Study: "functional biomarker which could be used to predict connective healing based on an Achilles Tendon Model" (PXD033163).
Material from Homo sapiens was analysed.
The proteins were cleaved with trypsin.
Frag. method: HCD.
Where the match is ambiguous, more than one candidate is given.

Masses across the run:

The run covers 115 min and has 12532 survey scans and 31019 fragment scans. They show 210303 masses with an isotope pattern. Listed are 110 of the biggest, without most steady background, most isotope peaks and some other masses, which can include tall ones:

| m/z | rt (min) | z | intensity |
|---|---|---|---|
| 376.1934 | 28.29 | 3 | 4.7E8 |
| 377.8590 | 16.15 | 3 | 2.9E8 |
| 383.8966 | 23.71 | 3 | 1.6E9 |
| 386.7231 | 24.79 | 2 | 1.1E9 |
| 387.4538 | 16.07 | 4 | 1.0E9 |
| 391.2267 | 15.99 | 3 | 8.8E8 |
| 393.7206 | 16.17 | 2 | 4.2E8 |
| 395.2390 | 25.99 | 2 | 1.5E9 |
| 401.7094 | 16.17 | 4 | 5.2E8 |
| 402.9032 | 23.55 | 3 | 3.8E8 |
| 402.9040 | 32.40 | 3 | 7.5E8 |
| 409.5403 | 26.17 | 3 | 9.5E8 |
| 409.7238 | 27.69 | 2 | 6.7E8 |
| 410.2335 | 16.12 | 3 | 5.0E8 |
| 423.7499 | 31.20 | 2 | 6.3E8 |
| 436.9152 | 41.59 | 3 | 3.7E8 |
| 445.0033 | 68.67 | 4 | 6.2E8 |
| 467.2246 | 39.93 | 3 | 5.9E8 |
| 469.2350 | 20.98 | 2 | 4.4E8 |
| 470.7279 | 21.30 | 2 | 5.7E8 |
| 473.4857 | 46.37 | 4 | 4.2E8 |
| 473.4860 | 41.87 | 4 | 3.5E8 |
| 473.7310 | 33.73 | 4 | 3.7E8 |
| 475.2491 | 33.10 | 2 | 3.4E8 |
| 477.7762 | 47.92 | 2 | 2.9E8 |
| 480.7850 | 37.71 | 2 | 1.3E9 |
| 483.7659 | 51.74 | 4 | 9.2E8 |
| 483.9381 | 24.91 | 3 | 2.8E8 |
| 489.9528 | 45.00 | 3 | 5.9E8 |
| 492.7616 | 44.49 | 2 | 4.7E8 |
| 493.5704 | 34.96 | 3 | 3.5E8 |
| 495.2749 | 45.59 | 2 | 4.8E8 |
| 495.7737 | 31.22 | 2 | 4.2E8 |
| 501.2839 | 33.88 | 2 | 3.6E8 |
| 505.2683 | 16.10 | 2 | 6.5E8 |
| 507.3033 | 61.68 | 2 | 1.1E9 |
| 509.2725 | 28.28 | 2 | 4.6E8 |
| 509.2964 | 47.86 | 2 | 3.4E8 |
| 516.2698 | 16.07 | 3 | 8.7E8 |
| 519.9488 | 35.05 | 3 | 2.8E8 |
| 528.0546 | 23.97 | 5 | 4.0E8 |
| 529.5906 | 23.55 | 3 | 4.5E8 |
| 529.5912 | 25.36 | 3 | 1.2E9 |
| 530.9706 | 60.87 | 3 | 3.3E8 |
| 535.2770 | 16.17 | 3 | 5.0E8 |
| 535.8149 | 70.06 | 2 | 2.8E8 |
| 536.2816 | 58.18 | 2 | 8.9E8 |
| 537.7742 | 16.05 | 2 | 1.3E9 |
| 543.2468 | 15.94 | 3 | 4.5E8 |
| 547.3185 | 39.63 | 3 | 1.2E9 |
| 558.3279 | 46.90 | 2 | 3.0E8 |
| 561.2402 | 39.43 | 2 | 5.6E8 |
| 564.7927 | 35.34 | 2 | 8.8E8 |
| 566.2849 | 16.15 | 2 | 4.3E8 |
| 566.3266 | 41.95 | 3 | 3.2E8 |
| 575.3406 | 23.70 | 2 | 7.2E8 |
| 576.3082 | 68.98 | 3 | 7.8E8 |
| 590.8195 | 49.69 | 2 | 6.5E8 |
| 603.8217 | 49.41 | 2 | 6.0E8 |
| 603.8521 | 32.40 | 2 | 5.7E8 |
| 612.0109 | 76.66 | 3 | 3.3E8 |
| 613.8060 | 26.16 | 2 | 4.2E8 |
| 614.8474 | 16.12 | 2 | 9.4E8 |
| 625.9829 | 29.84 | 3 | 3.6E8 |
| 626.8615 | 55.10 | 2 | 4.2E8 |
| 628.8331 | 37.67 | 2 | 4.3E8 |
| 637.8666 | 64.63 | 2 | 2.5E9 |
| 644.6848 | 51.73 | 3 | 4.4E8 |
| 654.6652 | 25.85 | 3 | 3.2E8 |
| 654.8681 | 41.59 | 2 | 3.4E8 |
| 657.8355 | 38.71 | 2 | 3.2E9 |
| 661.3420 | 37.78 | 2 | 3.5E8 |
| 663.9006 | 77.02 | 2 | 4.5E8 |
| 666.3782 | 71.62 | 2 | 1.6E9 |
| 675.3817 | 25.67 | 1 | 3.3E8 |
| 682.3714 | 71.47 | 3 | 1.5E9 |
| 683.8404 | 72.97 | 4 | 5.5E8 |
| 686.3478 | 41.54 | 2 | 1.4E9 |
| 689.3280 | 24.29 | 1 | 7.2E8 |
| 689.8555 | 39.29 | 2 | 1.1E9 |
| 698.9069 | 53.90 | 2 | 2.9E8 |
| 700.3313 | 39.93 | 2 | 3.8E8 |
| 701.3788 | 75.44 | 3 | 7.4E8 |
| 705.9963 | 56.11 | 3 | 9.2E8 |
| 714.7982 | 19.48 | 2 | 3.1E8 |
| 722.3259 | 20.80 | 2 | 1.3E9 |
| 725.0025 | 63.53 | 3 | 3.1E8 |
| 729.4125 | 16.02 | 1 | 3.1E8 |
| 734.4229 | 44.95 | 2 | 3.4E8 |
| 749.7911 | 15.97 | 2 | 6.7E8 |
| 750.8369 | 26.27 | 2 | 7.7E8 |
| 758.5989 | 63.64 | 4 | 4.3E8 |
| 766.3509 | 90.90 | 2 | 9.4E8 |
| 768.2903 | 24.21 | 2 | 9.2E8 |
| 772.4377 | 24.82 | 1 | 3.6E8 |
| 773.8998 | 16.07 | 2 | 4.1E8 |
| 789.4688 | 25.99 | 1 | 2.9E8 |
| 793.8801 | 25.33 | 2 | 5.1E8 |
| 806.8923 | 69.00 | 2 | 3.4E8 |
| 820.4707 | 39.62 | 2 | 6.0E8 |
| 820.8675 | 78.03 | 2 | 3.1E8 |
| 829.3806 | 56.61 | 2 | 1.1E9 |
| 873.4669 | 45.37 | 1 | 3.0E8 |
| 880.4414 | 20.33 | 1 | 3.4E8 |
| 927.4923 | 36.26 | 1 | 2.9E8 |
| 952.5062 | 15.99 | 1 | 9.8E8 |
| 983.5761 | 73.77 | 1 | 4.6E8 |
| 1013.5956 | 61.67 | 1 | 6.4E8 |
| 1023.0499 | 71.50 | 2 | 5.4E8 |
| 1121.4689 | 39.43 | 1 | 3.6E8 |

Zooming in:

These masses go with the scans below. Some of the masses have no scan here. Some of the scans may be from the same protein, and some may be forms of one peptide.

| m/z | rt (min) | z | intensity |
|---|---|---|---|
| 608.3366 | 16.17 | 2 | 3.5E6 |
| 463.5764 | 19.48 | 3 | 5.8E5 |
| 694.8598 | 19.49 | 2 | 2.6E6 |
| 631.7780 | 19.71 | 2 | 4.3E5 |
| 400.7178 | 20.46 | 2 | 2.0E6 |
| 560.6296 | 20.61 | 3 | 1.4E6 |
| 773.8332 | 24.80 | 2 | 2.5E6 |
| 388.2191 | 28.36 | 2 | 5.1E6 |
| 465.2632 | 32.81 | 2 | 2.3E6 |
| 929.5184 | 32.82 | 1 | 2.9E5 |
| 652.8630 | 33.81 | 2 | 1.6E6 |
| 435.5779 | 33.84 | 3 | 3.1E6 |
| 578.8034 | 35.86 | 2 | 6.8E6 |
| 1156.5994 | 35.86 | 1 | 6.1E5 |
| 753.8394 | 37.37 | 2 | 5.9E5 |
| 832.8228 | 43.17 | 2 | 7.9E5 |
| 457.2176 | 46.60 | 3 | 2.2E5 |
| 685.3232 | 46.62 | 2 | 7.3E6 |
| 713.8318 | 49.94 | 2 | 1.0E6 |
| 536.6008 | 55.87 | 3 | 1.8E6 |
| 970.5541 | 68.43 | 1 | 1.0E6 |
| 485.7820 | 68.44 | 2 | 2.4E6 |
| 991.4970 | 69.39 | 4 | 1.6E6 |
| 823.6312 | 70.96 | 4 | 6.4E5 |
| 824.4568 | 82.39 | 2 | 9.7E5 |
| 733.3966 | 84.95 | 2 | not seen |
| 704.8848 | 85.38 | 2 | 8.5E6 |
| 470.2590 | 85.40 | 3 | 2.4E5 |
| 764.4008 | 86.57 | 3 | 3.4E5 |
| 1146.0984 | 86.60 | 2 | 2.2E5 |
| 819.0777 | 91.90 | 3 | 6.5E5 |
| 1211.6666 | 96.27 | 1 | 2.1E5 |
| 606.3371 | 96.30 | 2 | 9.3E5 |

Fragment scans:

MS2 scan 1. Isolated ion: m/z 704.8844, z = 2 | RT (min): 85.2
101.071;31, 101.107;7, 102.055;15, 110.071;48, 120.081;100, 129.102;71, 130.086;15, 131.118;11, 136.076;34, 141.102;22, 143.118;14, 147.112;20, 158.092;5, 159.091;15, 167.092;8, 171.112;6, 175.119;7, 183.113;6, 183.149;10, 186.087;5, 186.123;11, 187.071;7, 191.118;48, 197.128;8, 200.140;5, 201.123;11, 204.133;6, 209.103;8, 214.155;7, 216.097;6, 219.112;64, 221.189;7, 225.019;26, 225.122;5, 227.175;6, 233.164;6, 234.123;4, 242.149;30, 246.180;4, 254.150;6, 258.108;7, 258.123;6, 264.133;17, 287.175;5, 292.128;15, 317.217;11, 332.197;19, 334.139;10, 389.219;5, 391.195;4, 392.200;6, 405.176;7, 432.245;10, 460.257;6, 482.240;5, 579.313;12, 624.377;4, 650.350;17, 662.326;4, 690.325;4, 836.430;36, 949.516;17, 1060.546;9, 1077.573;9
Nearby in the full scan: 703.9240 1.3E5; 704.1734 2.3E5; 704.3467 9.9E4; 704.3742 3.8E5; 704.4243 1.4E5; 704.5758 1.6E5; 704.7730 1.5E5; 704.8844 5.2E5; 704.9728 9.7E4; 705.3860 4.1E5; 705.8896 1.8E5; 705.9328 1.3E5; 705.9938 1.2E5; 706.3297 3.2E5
Suggested sequence: AFIQLWAFDAVK (prob. 99%)
Source protein: Protein AMBP (AMBP, P02760)
Annotation:
imm F: 120.081
y1-H2O: 129.102
b2: 219.112
a2: 191.118
y7: 836.430
imm Q: 101.071
internal IQ: 242.149
y1: 147.112
b3: 332.197
y8: 949.516
y6: 650.350
y1-NH3: 130.086
imm W: 159.091
internal AV-CO: 143.118
y5: 579.313
y3: 317.217
internal AFD: 334.139
y4: 432.245
y9: 1077.573
y9-NH3: 1060.546
internal IQ-CO: 214.155
internal AFDA: 405.176
imm K: 101.107
internal DA: 187.071
internal WA: 258.123
b4: 460.257
internal AV: 171.112
internal FIQ: 389.219
y2: 246.180

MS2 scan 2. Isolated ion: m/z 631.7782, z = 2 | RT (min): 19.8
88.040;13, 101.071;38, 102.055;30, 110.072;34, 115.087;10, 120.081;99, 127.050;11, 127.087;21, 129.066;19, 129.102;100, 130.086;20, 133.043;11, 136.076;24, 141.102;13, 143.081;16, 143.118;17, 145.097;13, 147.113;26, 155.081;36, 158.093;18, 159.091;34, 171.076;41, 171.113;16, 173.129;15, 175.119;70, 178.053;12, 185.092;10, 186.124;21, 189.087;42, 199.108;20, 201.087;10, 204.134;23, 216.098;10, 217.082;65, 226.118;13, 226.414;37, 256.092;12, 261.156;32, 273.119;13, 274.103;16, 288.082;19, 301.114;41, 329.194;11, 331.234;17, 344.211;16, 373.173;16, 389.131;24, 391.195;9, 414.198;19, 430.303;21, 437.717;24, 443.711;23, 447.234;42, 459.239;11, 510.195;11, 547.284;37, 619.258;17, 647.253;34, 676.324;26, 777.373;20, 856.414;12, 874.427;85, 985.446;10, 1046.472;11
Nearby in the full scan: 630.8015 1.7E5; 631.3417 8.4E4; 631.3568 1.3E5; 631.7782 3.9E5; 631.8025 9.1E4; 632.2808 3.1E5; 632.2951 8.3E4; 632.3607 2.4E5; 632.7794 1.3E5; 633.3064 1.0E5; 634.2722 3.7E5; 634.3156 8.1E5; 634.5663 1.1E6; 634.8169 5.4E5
Suggested sequence: TDGDPTEGVTDR (prob. 99%)
Source protein: Inter-alpha-trypsin inhibitor heavy chain H1 (ITIH1, P19827)
Annotation:
y8: 874.427
y1: 175.119
b2: 217.082
a2: 189.087
y5: 547.284
imm E: 102.055
y6: 676.324
b4: 389.131
y8²⁺: 437.717
y7: 777.373
internal DGD: 288.082
y1-NH3: 158.093
b3: 274.103
internal GVTD: 373.173
y2-NH3: 273.119
imm D: 88.040
y8-H2O: 856.414
b3-H2O: 256.092
y10: 1046.472
y3: 391.195

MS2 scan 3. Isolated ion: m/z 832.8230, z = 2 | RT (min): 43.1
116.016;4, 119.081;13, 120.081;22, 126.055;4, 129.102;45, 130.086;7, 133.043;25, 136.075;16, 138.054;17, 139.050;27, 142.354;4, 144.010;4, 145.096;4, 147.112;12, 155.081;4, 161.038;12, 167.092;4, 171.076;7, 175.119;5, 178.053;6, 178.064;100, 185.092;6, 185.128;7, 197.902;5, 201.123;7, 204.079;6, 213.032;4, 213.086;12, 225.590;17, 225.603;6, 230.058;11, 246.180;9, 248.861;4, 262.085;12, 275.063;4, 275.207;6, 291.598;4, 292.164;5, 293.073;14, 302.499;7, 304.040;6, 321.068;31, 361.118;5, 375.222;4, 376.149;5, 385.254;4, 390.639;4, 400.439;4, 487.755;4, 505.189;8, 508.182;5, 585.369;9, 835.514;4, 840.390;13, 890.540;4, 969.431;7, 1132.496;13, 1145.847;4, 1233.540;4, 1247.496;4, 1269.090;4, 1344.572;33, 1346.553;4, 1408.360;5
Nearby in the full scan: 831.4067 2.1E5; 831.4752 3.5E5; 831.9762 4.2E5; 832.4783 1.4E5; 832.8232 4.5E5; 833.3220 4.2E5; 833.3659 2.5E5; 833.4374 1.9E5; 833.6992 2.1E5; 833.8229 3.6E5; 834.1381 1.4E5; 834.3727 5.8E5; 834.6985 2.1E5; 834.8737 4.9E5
Suggested sequence: C(cam)C(cam)PDYESFC(cam)AEVK (prob. 99%)
Source protein: a variant or close relative of Proteoglycan 4 (PRG4, Q92954)
Annotation:
y1-H2O: 129.102
y11: 1344.572
b2: 321.068
a1: 133.043
imm F: 120.081
imm Y: 136.075
a2: 293.073
y9: 1132.496
y7: 840.390
y1: 147.112
y2: 246.180
internal PDYE: 505.189
y8: 969.431
y1-NH3: 130.086
internal PDY: 376.149
internal FC(cam)AE: 508.182
internal C(cam)AE: 361.118
y3: 375.222

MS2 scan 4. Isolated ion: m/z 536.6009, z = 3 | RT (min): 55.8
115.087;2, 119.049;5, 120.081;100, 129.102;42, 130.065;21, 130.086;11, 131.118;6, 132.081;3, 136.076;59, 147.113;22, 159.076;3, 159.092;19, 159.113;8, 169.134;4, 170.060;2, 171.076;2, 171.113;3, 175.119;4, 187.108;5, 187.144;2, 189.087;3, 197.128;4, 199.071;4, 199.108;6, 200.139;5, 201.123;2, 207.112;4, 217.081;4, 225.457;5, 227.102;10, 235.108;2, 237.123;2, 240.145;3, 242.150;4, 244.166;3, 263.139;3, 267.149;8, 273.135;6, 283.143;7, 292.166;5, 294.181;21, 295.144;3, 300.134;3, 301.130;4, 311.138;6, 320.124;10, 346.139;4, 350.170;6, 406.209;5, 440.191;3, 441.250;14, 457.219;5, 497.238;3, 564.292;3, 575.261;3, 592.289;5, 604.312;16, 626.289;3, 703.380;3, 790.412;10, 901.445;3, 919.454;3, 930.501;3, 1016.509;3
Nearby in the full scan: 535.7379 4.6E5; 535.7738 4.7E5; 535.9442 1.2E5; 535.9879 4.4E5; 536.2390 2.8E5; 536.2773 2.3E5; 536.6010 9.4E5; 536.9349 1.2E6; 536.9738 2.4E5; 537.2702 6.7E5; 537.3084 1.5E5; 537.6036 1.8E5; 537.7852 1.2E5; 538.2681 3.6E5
Suggested sequence: YKNWPESVYFFK (prob. 99%)
Source protein: Proteoglycan 4 (PRG4, Q92954)
Annotation:
imm F: 120.081
imm Y: 136.076
y1-H2O: 129.102
y1: 147.113
y2: 294.181
imm W: 159.092
y4: 604.312
y3: 441.250
y1-NH3: 130.086
internal PE: 227.102
y6: 790.412
internal SV-CO: 159.113
internal FF-CO: 267.149
internal YF-CO: 283.143
internal PE-CO: 199.108
internal YF: 311.138
internal SVY: 350.170
internal NW-CO: 273.135
b4: 592.289
internal SV: 187.108
b3: 406.209
b2: 292.166
internal ES-H2O: 199.071
internal NW: 301.130
internal ES: 217.081
y7: 919.454
a4: 564.292
y5: 703.380
y8: 1016.509
b4-NH3: 575.261
internal ES-CO: 189.087
internal VY: 263.139
y7-H2O: 901.445
internal SVYF: 497.238
internal FF: 295.144

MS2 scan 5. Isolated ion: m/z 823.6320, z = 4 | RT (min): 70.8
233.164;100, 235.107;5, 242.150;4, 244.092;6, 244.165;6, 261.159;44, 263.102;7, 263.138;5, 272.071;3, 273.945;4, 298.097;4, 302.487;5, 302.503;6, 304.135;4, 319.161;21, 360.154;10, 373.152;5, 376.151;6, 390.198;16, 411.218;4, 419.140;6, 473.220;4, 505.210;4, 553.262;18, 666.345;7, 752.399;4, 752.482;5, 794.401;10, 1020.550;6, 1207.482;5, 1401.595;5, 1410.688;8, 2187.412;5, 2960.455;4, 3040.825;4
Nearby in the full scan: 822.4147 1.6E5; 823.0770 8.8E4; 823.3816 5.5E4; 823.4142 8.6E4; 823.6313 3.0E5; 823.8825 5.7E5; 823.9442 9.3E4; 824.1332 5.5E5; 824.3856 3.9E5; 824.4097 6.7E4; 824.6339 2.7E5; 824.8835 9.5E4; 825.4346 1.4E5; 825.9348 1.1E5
Suggested sequence: FLEPFDIDDHQQVHC(cam)PYDQLQIYAN(deam)GK (prob. 85%)
Source protein: Complement C1r subcomponent (C1R, P00736)
Annotation:
a2: 233.164
b2: 261.159
y3: 319.161
y5: 553.262
b3: 390.198
internal PFD: 360.154
y7: 794.401
y12: 1410.688
internal FD: 263.102
y6: 666.345
internal DQ: 244.092
internal PYD: 376.151
internal YA: 235.107
internal HC(cam): 298.097
internal QL: 242.150

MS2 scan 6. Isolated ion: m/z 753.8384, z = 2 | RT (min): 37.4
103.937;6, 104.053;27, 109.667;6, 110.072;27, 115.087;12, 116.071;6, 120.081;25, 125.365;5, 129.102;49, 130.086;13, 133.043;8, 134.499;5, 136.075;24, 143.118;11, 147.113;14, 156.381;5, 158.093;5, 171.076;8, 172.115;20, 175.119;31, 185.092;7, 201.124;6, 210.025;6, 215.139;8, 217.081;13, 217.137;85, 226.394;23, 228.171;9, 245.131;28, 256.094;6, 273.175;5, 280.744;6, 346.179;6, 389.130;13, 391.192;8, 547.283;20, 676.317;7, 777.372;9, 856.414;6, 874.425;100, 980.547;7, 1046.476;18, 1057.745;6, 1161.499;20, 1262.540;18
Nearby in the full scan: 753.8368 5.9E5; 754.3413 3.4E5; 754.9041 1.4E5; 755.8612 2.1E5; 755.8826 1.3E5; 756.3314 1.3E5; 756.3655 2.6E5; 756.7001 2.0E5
Against scan 2, the neutral mass is about 244.12 Da heavier. Recurring here: that scan's y1, y3, y5, y7, y8 and y10.
Suggested sequence: MLTDGDPTEGVTDR (prob. 99%)
Source protein: Inter-alpha-trypsin inhibitor heavy chain H1 (ITIH1, P19827)
Annotation:
y8: 874.425
a2: 217.137
y1: 175.119
b2: 245.131
imm M: 104.053
y5: 547.283
y11: 1161.499
y12: 1262.540
y10: 1046.476
internal TDGD: 389.130
internal TD: 217.081
y7: 777.372
internal LT: 215.139
y3: 391.192
b3: 346.179
y8-H2O: 856.414
internal VT: 201.124
y1-NH3: 158.093

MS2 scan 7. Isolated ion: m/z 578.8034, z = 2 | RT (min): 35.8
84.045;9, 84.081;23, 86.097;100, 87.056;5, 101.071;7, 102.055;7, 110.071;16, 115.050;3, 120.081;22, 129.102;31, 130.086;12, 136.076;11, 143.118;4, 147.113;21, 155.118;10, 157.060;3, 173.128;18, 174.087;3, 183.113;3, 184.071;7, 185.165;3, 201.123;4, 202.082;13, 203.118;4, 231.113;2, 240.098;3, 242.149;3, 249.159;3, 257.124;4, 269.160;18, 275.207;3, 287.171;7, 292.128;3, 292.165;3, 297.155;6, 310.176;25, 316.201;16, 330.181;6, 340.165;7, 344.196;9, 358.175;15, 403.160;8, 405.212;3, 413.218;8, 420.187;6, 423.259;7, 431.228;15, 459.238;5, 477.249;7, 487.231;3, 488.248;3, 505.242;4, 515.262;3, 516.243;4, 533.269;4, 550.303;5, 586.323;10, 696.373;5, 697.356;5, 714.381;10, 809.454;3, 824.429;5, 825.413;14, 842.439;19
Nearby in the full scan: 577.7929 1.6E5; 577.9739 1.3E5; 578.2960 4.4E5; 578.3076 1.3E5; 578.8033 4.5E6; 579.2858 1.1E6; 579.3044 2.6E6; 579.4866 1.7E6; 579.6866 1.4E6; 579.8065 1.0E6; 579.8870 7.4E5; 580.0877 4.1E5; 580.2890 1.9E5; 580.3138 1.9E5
Suggested sequence: GGSIQQYIYK (prob. 99%)
Source protein: Proteoglycan 4 (PRG4, Q92954)
Annotation:
imm L/I: 86.097
y1-H2O: 129.102
y2: 310.176
imm K-NH3: 84.081
y1: 147.113
y6: 842.439
internal SI-CO: 173.128
y6-NH3: 825.413
b3: 202.082
y1-NH3: 130.086
imm Y: 136.076
y5: 714.381
y4: 586.323
imm Q-NH3: 84.045
y3: 423.259
imm Q: 101.071
b3-H2O: 184.071
b4-H2O: 297.155
internal QQY: 420.187
y5-NH3: 697.356
a2: 87.056
internal QQ: 257.124
internal IQQY: 533.269
internal SI: 201.123
internal IQ: 242.149
b2: 115.050
internal QYI: 405.212
y2-H2O: 292.165
internal QY: 292.128
a3: 174.087
internal SI-H2O: 183.113

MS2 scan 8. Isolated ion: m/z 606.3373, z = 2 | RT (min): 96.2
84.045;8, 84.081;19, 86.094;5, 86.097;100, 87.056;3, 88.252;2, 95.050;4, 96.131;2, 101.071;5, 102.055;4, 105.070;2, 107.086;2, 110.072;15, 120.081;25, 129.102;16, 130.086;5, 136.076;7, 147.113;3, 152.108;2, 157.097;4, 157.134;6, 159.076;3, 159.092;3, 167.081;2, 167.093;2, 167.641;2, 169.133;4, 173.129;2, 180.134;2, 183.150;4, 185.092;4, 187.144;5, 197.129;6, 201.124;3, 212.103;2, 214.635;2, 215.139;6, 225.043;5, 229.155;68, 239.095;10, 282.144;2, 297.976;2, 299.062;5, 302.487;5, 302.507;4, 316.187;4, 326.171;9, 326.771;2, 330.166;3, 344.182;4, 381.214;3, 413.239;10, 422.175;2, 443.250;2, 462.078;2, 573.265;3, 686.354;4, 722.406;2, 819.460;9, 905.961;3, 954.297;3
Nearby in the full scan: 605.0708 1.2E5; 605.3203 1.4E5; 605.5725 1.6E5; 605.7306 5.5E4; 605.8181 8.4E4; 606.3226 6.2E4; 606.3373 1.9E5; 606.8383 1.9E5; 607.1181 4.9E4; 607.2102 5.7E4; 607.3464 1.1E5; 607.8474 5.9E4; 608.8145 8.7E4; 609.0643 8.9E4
Suggested sequence: ITEVWGIPSPI (prob. 99%)
Source protein: Proteoglycan 4 (PRG4, Q92954)
Annotation:
imm L/I: 86.097
y2: 229.155
y4: 413.239
b3-H2O: 326.171
imm E-H2O: 84.045
b2-H2O: 197.129
b2: 215.139
a2: 187.144
b3: 344.182
imm E: 102.055
internal PS: 185.092
internal PS-CO: 157.097
y3: 316.187
b6: 686.354
imm W: 159.092
internal TEV: 330.166
internal PS-H2O: 167.081
internal PSP: 282.144
b4: 443.250

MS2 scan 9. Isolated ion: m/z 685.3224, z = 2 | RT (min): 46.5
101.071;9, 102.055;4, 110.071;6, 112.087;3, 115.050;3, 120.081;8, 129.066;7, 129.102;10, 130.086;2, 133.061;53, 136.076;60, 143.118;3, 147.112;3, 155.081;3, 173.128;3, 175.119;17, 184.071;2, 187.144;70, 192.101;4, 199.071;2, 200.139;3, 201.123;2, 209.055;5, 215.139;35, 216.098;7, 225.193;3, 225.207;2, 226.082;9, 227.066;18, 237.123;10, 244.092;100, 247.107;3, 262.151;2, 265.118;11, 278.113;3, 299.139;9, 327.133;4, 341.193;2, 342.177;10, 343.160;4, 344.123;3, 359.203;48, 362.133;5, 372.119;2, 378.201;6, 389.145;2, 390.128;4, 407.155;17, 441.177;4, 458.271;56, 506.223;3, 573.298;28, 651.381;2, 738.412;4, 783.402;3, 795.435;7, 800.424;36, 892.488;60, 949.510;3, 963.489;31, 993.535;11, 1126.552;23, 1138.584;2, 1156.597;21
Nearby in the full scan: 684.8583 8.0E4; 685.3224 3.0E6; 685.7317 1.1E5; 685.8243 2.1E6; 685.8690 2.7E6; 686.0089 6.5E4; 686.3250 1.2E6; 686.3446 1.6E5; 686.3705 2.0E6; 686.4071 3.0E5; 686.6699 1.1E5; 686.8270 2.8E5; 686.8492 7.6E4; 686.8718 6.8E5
Suggested sequence: DQYYNIDVPSR (prob. 99%)
Source protein: Proteoglycan 4 (PRG4, Q92954)
Annotation:
b2: 244.092
imm Y: 136.076
y4: 458.271
y3: 359.203
y7: 800.424
y8: 963.489
y5: 573.298
y9: 1126.552
b2-NH3: 227.066
y1: 175.119
b3: 407.155
y3-NH3: 342.177
b2-H2O: 226.082
imm Q: 101.071
internal YY-CO: 299.139
a2: 216.098
internal YYN: 441.177
b3-NH3: 390.128
internal YY: 327.133
internal NID: 343.160
internal YN: 278.113
y7-NH3: 783.402
internal YNID: 506.223
imm R-NH3: 112.087
b3-H2O: 389.145
y3-H2O: 341.193
y2: 262.151
Probably mixed in: TIYTPGSTVLYR, charge 2, m/z 685.87; its peaks: b2 215.139, b3 378.201, y5 651.381, y6 738.412, y7 795.435, y8 892.488, y9 993.535, y10 1156.597

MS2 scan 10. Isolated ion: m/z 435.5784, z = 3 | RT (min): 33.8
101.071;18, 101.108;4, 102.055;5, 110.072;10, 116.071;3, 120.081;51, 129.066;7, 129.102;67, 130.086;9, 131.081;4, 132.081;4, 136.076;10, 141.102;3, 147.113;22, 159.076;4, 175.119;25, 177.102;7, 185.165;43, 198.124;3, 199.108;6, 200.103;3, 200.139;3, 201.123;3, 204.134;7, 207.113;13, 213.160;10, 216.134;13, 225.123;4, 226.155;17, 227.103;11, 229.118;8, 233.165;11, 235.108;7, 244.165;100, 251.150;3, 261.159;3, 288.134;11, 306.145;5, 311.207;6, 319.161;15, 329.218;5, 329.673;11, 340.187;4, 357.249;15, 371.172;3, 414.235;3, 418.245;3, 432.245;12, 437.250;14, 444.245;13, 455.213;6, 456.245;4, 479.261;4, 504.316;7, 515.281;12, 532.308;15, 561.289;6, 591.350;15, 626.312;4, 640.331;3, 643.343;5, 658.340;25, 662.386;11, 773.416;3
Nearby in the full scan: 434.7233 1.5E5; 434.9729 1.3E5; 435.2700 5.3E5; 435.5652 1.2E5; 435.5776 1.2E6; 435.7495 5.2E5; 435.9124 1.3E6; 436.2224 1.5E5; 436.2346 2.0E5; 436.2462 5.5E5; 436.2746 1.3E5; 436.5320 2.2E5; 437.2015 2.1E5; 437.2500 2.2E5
Suggested sequence: SKLDAQASFLPK (prob. 99%)
Source protein: Inter-alpha-trypsin inhibitor heavy chain H1 (ITIH1, P19827)
Annotation:
y2: 244.165
y1-H2O: 129.102
imm F: 120.081
y1: 147.113
imm Q: 101.071
y2-H2O: 226.155
y5: 591.350
y3: 357.249
b2: 216.134
b4: 444.245
b5: 515.281
internal ASF-H2O: 288.134
y6: 662.386
y1-NH3: 130.086
y4: 504.316
b3-H2O: 311.207
b2-NH3: 199.108
b6: 643.343
internal ASF: 306.145
b3: 329.218
imm K: 101.108
b6-NH3: 626.312
y7-NH3: 773.416
b2-H2O: 198.124

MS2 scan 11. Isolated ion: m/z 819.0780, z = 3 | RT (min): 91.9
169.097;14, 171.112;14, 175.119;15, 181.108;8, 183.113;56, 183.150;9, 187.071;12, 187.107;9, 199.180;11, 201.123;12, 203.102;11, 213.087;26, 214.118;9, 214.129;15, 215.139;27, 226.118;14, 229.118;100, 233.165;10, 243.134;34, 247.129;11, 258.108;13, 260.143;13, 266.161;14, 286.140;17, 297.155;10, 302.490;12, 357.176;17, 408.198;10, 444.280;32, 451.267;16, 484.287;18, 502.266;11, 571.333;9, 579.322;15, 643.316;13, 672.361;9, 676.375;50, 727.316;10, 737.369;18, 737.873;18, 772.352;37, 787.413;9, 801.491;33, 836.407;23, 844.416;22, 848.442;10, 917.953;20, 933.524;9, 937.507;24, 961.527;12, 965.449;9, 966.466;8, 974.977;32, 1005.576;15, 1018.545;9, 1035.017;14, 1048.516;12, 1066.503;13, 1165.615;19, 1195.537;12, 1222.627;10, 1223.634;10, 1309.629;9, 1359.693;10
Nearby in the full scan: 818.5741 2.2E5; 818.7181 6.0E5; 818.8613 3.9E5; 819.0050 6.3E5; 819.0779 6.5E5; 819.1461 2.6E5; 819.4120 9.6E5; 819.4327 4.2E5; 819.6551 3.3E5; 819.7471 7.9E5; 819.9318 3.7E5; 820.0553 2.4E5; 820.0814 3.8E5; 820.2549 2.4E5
Suggested sequence: GRFPLYNLGFGHNVDFNFLEV (prob. 99%)
Source protein: Inter-alpha-trypsin inhibitor heavy chain H1 (ITIH1, P19827)
Annotation:
y2-H2O: 229.118
b17²⁺: 974.977
b15²⁺: 844.416
b16²⁺: 917.953
b10: 1165.615
b13²⁺ 13C: 737.873
b13²⁺: 737.369
b2: 214.129
b8: 961.527
b18²⁺: 1048.516
y2: 247.129
b11 13C: 1223.634
b11: 1222.627
b12: 1359.693
internal GHNV: 408.198
b7: 848.442
y8-NH3: 965.449
b5: 571.333
b9: 1018.545
a8: 933.524
b17-NH3²⁺: 966.466

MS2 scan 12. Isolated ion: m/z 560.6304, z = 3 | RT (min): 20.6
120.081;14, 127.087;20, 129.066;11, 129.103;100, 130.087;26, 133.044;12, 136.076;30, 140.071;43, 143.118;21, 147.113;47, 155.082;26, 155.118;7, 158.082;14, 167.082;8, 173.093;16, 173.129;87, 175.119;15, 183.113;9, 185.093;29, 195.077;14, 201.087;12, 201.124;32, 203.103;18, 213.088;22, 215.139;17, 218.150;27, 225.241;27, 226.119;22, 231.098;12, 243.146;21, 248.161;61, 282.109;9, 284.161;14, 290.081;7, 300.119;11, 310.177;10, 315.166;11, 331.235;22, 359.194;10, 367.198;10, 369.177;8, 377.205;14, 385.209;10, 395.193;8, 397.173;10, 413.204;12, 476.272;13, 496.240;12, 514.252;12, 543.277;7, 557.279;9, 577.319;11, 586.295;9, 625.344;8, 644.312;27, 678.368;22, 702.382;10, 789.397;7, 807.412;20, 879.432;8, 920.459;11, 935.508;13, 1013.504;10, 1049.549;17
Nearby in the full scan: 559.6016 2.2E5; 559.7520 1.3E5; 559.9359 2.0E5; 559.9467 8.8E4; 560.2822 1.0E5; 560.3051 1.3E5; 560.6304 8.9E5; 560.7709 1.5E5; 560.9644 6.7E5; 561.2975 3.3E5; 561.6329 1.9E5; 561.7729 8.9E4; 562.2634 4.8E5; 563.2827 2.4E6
Suggested sequence: ETSLTVNKETTVETK (prob. 99%)
Source protein: Proteoglycan 4 (PRG4, Q92954)
Annotation:
y1-H2O: 129.103
y2: 248.161
y1: 147.113
y1-NH3: 130.087
y6: 678.368
b2-H2O: 213.088
y7: 807.412
a2: 203.103
y9: 1049.549
y3: 377.205
y8: 935.508
y4: 476.272
b4-H2O: 413.204
b5-H2O: 514.252
b2: 231.098
internal TVN: 315.166
b3-H2O: 300.119
y5: 577.319
y3-H2O: 359.194
b10-H2O²⁺: 543.277
y7-H2O: 789.397

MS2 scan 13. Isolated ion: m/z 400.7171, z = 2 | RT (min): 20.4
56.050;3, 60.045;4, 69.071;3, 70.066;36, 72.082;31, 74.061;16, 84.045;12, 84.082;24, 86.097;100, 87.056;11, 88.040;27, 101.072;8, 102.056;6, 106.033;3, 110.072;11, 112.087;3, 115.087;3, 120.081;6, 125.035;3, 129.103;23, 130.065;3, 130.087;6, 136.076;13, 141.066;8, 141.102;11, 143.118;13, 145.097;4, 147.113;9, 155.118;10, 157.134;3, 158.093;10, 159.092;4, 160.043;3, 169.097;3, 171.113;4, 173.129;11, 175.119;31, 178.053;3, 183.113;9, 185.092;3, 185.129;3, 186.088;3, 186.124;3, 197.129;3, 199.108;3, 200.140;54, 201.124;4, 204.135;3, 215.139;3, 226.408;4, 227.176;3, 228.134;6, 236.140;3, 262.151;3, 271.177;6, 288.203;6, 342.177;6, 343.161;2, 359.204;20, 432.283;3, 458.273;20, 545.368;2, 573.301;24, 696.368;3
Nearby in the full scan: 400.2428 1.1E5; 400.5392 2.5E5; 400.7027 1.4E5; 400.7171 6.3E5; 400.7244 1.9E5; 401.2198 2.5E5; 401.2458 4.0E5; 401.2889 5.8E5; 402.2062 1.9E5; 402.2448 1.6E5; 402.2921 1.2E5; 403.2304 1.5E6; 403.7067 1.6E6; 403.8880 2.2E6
Against scan 9, this peptide measures about 569.21 Da lighter. Shared peaks include scan 9's y1, y2, y3, y4 and y5.
Suggested sequence: NIDVPSR (prob. 95%)
Source protein: Proteoglycan 4 (PRG4, Q92954)
Annotation:
imm L/I: 86.097
a2: 200.140
imm P: 70.066
imm V: 72.082
y1: 175.119
imm D: 88.040
y5: 573.301
y4: 458.273
y3: 359.204
a1: 87.056
y1-NH3: 158.093
y3-NH3: 342.177
b2: 228.134
imm S: 60.045
imm R-NH3: 112.087
internal VP: 197.129
y2: 262.151
internal PS: 185.092
b3: 343.161

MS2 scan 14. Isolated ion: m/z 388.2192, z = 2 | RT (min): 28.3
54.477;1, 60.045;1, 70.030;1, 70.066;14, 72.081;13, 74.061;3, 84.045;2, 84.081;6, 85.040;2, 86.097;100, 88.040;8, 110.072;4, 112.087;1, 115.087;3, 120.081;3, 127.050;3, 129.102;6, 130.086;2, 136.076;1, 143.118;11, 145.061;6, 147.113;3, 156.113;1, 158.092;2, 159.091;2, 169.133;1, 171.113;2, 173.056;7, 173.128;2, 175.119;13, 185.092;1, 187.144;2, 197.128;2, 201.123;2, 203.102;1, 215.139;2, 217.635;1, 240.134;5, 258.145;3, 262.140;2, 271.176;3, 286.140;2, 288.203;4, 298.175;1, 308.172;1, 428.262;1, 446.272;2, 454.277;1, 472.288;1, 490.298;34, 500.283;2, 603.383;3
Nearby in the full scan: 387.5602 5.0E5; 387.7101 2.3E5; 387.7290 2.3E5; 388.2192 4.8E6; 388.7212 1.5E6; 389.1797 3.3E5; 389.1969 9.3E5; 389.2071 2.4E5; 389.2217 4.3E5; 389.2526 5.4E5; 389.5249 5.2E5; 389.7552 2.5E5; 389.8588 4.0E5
Suggested sequence: DGLTTLR (prob. 80%)
Source protein: Proteoglycan 4 (PRG4, Q92954), if the peptide is right
Annotation:
imm L/I: 86.097
y4: 490.298
y1: 175.119
internal GL-CO: 143.118
a1: 88.040
b2: 173.056
a2: 145.061
y2: 288.203
imm T: 74.061
y2-NH3: 271.176
a3: 258.145
y5: 603.383
internal LT-CO: 187.144
internal LT: 215.139
y1-NH3: 158.092
internal GL: 171.113
internal LT-H2O: 197.128
b3: 286.140
internal TT-H2O: 185.092
y4-H2O: 472.288
internal TT: 203.102
imm R-NH3: 112.087

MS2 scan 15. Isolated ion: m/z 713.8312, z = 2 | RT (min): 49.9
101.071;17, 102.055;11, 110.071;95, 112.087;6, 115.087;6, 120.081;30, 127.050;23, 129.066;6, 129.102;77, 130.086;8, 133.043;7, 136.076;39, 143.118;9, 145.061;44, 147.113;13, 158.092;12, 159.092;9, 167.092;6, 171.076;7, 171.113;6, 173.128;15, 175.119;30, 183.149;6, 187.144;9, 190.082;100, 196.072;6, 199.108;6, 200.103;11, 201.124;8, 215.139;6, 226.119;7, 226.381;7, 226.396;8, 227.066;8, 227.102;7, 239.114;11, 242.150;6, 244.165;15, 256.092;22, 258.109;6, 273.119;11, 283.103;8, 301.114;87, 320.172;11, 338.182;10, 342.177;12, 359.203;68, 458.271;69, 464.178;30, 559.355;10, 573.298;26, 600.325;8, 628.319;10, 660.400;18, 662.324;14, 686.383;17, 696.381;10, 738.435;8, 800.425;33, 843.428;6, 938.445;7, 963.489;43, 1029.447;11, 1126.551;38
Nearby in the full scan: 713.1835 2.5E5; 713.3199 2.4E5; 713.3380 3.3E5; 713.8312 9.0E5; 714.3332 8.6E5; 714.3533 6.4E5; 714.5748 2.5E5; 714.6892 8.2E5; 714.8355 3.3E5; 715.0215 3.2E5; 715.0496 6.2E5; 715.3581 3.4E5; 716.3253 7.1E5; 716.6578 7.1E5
Against scan 9, this peptide measures about 57.02 Da heavier. The peaks in common include scan 9's y1, y3, y4, y5, y7, y8 and y9. Shifted by that mass: scan 9's b2 to 301.114, b3 to 464.178.
Suggested sequence: (cam)-DQYYNIDVPSR (prob. 65%); else D(cam)QYYNIDVPSR (prob. 5%)
Source protein: Proteoglycan 4 (PRG4, Q92954), if the peptide is right
Annotation (first sequence):
b2: 301.114
y4: 458.271
y3: 359.203
a1: 145.061
y8: 963.489
imm Y: 136.076
y9: 1126.551
y7: 800.425
y1: 175.119
b3: 464.178
y5: 573.298
y6: 686.383
imm Q: 101.071
y3-NH3: 342.177
y1-NH3: 158.092
a2: 273.119
b2-H2O: 283.103
imm R-NH3: 112.087

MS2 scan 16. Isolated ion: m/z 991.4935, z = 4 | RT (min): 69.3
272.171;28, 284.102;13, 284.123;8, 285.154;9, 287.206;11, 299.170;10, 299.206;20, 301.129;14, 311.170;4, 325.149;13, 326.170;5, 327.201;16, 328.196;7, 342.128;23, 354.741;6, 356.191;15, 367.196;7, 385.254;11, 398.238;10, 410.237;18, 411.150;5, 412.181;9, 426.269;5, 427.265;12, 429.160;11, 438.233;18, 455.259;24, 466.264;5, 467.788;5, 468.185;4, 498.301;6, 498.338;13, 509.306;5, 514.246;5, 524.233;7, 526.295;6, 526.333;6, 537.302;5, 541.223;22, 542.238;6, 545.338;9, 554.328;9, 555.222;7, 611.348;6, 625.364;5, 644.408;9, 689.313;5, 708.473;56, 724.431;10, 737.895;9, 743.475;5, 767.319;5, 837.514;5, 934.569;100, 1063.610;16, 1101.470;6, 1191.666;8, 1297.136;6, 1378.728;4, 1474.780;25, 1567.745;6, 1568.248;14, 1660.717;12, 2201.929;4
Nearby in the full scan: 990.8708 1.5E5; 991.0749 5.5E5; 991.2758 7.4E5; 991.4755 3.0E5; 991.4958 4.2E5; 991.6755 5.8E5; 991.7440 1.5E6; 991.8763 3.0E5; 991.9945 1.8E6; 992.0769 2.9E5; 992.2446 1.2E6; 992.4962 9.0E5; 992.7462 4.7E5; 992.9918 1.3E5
Suggested sequence: no peptide assigned

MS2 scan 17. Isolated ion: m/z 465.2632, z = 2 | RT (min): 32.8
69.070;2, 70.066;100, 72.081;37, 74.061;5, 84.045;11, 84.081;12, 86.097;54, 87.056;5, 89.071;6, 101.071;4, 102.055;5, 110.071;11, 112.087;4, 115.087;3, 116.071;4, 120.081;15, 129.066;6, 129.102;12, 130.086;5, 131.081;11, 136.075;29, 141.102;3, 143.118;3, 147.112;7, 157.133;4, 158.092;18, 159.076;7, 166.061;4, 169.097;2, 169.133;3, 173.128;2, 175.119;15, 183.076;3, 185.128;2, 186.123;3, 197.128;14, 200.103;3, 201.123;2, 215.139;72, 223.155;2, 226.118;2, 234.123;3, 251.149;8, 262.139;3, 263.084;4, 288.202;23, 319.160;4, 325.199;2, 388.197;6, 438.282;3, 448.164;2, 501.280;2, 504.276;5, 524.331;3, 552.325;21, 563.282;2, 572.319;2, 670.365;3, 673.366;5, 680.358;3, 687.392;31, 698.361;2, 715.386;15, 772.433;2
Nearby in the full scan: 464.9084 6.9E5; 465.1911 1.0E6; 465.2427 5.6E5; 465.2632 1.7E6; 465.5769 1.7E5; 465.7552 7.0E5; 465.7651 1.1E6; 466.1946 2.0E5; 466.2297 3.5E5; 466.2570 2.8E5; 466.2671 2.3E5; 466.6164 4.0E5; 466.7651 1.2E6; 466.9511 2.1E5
Suggested sequence: RPALNYPV (prob. 90%)
Source protein: Proteoglycan 4 (PRG4, Q92954)
Annotation:
imm P: 70.066
y2: 215.139
imm L/I: 86.097
imm V: 72.081
a6: 687.392
imm Y: 136.075
b5: 552.325
b6: 715.386
y2-H2O: 197.128
imm N: 87.056
imm R-NH3: 112.087
internal AL-CO: 157.133
a5: 524.331
internal PA-CO: 141.102
b4: 438.282
internal PA: 169.097
b3: 325.199
internal AL: 185.128
b6-NH3: 698.361

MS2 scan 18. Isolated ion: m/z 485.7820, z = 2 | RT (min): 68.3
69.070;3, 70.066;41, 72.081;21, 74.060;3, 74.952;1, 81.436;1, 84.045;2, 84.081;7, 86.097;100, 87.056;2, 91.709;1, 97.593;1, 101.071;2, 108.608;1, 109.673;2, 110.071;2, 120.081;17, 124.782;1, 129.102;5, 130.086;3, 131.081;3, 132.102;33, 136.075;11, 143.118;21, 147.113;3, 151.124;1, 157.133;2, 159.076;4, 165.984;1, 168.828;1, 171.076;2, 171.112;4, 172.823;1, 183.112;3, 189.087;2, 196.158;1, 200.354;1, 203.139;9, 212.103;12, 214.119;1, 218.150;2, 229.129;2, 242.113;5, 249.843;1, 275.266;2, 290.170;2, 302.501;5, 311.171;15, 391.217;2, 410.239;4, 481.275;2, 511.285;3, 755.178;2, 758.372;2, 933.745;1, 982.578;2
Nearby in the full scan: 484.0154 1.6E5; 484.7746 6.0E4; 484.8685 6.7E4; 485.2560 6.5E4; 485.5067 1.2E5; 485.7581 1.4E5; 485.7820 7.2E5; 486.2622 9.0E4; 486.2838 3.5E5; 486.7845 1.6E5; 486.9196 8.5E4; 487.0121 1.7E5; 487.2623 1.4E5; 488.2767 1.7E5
Suggested sequence: GLPNVVTSAI (prob. 99%)
Source protein: Proteoglycan 4 (PRG4, Q92954)
Annotation:
imm L/I: 86.097
imm P: 70.066
y1: 132.102
imm V: 72.081
a2: 143.118
internal PNV: 311.171
internal PN: 212.103
y2: 203.139
internal SA: 159.076
b2: 171.112
internal PNVV: 410.239
imm T: 74.060
internal SA-CO: 131.081
internal PNVVT: 511.285
b5: 481.275
internal TS-H2O: 171.076
internal TS: 189.087
y3: 290.170
imm N: 87.056
y4: 391.217
internal NV: 214.119

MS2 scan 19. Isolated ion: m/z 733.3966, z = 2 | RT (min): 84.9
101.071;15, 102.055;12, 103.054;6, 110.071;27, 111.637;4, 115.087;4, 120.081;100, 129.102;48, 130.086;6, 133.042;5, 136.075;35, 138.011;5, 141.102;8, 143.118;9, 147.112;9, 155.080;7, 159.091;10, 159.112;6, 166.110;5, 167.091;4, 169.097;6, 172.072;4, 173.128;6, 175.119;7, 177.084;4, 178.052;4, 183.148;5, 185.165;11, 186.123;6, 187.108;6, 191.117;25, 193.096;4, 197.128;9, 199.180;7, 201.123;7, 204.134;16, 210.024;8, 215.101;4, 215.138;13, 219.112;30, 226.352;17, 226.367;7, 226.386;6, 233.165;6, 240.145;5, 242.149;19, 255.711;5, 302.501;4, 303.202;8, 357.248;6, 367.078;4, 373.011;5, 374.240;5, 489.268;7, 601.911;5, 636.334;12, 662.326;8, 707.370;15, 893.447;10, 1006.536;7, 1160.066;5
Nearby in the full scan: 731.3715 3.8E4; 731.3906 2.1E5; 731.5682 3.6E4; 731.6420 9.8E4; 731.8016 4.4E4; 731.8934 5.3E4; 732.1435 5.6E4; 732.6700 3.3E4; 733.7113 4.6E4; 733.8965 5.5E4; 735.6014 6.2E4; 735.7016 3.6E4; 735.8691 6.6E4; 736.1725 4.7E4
Suggested sequence: unknown

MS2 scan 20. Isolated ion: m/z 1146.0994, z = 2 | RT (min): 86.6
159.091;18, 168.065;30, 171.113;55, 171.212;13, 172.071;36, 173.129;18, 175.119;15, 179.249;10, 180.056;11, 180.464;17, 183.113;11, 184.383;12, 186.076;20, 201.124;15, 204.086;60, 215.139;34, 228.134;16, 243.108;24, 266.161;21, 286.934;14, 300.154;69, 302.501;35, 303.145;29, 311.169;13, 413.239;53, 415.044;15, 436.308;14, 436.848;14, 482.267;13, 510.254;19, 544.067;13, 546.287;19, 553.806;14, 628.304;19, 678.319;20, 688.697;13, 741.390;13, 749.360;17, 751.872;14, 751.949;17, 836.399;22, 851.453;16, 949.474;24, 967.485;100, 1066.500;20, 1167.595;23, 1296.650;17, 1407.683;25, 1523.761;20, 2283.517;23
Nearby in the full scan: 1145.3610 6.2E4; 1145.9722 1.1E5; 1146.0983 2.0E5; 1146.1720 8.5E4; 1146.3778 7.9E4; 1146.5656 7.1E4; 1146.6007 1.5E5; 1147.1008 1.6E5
Suggested sequence: GIEILNQVQESLPELSNHASI (prob. 90%)
Source protein: Inter-alpha-trypsin inhibitor heavy chain H1 (ITIH1, P19827)
Annotation:
y9: 967.485
b3: 300.154
b2: 171.113
b4: 413.239
y13-NH3: 1407.683
y9-H2O: 949.474
y11: 1167.595
internal PELSNH: 678.319
y14: 1523.761
y6: 628.304
y12: 1296.650
y2-H2O: 201.124
y7: 741.390

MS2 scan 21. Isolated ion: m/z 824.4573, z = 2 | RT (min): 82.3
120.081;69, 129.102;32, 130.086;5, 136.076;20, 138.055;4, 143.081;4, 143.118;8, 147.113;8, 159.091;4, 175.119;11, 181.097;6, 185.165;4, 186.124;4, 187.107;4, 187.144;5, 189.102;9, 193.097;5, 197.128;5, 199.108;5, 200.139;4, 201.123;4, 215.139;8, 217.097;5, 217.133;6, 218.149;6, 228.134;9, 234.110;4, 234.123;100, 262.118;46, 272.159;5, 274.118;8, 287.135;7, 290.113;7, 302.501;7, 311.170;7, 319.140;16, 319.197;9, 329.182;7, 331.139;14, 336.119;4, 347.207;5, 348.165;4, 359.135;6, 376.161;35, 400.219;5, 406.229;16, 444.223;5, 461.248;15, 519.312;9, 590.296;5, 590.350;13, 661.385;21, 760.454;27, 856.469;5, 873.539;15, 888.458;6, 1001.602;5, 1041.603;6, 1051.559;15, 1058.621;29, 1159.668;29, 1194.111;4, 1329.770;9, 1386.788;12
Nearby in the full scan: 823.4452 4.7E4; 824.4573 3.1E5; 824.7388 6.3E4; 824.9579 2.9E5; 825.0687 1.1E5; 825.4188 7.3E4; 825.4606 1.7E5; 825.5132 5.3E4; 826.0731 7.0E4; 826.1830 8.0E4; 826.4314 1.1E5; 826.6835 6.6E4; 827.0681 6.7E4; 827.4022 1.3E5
Suggested sequence: (cam)-GFGGLTGQIVAALSTAK (prob. 70%)
Source protein: Proteoglycan 4 (PRG4, Q92954), if the peptide is right
Annotation:
a2: 234.123
imm F: 120.081
b2: 262.118
b4: 376.161
y1-H2O: 129.102
y11: 1058.621
y12: 1159.668
y8: 760.454
y7: 661.385
y4: 406.229
b3: 319.140
y9: 873.539
y6: 590.350
y15: 1386.788
y5: 519.312
internal GGL: 228.134
y3: 319.197
y14: 1329.770
y1: 147.113
internal LT: 215.139
internal TGQ: 287.135
internal GGLT: 329.182
b9: 888.458
y11-NH3: 1041.603
y2: 218.149
internal GLT: 272.159
y1-NH3: 130.086
y10: 1001.602
internal LTGQ: 400.219
internal LT-H2O: 197.128
internal LT-CO: 187.144
b6: 590.296
a4: 348.165
y2-NH3: 201.123
internal AA: 143.081
y2-H2O: 200.139

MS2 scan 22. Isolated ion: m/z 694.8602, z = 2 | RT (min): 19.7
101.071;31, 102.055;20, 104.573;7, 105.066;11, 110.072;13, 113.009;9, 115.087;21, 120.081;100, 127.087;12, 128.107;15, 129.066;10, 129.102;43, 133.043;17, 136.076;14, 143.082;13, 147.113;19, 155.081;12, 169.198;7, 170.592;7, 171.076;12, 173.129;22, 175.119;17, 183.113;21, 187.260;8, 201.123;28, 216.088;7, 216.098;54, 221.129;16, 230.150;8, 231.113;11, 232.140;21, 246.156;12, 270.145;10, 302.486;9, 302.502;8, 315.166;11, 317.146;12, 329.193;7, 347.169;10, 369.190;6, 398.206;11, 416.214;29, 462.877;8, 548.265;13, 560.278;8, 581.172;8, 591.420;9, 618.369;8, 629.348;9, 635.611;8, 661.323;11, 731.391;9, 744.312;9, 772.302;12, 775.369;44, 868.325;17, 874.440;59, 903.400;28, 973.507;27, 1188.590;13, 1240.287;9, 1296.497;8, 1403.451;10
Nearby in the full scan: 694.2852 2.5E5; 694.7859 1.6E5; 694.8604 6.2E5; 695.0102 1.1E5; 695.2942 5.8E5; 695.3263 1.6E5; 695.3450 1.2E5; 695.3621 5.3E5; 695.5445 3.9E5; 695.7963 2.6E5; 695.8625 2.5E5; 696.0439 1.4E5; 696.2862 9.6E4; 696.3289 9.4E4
Suggested sequence: VTSQVVNTANEAR (prob. 99%)
Source protein: Inter-alpha-trypsin inhibitor heavy chain H1 (ITIH1, P19827)
Annotation:
y8: 874.440
y7: 775.369
imm Q: 101.071
b4: 416.214
b2: 201.123
y9: 973.507
a2: 173.129
b2-H2O: 183.113
imm E: 102.055
y1: 175.119
y11: 1188.590
internal TSQ: 317.146
y2: 246.156
y6: 661.323
b4-H2O: 398.206
internal SQV: 315.166
b3-H2O: 270.145
y5: 560.278

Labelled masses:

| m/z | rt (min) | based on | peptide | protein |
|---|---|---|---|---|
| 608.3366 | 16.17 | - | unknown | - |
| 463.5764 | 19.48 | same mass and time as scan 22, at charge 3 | VTSQVVNTANEAR | ITIH1 |
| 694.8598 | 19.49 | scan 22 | VTSQVVNTANEAR | ITIH1 |
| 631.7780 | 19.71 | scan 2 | TDGDPTEGVTDR | ITIH1 |
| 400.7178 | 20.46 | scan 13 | NIDVPSR | PRG4 |
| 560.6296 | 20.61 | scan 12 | ETSLTVNKETTVETK | PRG4 |
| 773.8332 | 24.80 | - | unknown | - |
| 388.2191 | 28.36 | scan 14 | DGLTTLR (uncertain) | PRG4, if the peptide is right |
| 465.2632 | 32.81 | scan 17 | RPALNYPV | PRG4 |
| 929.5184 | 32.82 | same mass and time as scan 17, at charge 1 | RPALNYPV | PRG4 |
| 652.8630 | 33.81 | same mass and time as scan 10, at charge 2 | SKLDAQASFLPK | ITIH1 |
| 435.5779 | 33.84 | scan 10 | SKLDAQASFLPK | ITIH1 |
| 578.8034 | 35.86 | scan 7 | GGSIQQYIYK | PRG4 |
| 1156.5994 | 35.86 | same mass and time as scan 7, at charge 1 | GGSIQQYIYK | PRG4 |
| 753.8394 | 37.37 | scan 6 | MLTDGDPTEGVTDR | ITIH1 |
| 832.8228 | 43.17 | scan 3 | C(cam)C(cam)PDYESFC(cam)AEVK | a variant or close relative of PRG4 |
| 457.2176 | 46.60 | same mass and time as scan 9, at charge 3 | DQYYNIDVPSR | PRG4 |
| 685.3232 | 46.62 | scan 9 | DQYYNIDVPSR | PRG4 |
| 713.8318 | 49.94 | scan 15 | (cam)-DQYYNIDVPSR (uncertain) | PRG4, if the peptide is right |
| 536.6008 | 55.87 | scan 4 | YKNWPESVYFFK | PRG4 |
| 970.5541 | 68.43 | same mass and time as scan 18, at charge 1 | GLPNVVTSAI | PRG4 |
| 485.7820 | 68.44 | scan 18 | GLPNVVTSAI | PRG4 |
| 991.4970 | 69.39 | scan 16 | unknown | - |
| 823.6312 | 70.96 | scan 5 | FLEPFDIDDHQQVHC(cam)PYDQLQIYAN(deam)GK | C1R |
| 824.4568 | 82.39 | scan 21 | (cam)-GFGGLTGQIVAALSTAK (uncertain) | PRG4, if the peptide is right |
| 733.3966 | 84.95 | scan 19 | unknown | - |
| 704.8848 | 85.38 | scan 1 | AFIQLWAFDAVK | AMBP |
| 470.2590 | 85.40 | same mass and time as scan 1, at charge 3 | AFIQLWAFDAVK | AMBP |
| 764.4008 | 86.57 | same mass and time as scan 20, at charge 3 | GIEILNQVQESLPELSNHASI | ITIH1 |
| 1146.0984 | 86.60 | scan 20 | GIEILNQVQESLPELSNHASI | ITIH1 |
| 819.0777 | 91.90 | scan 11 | GRFPLYNLGFGHNVDFNFLEV | ITIH1 |
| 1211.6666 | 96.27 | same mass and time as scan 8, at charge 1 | ITEVWGIPSPI | PRG4 |
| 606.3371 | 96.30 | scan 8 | ITEVWGIPSPI | PRG4 |

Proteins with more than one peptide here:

- Scans 2, 6, 10, 11, 20 and 22: 6 peptides of Inter-alpha-trypsin inhibitor heavy chain H1 (ITIH1, P19827). These scans cover residues 71-83, 203-214, 377-397, 400-413 and 426-446 of its 911 residues.
- Scans 3, 4, 7, 8, 9, 12, 13, 17 and 18: 9 peptides of Proteoglycan 4 (PRG4, Q92954) or of its close relatives. Scans 14, 15 and 21 may belong here too.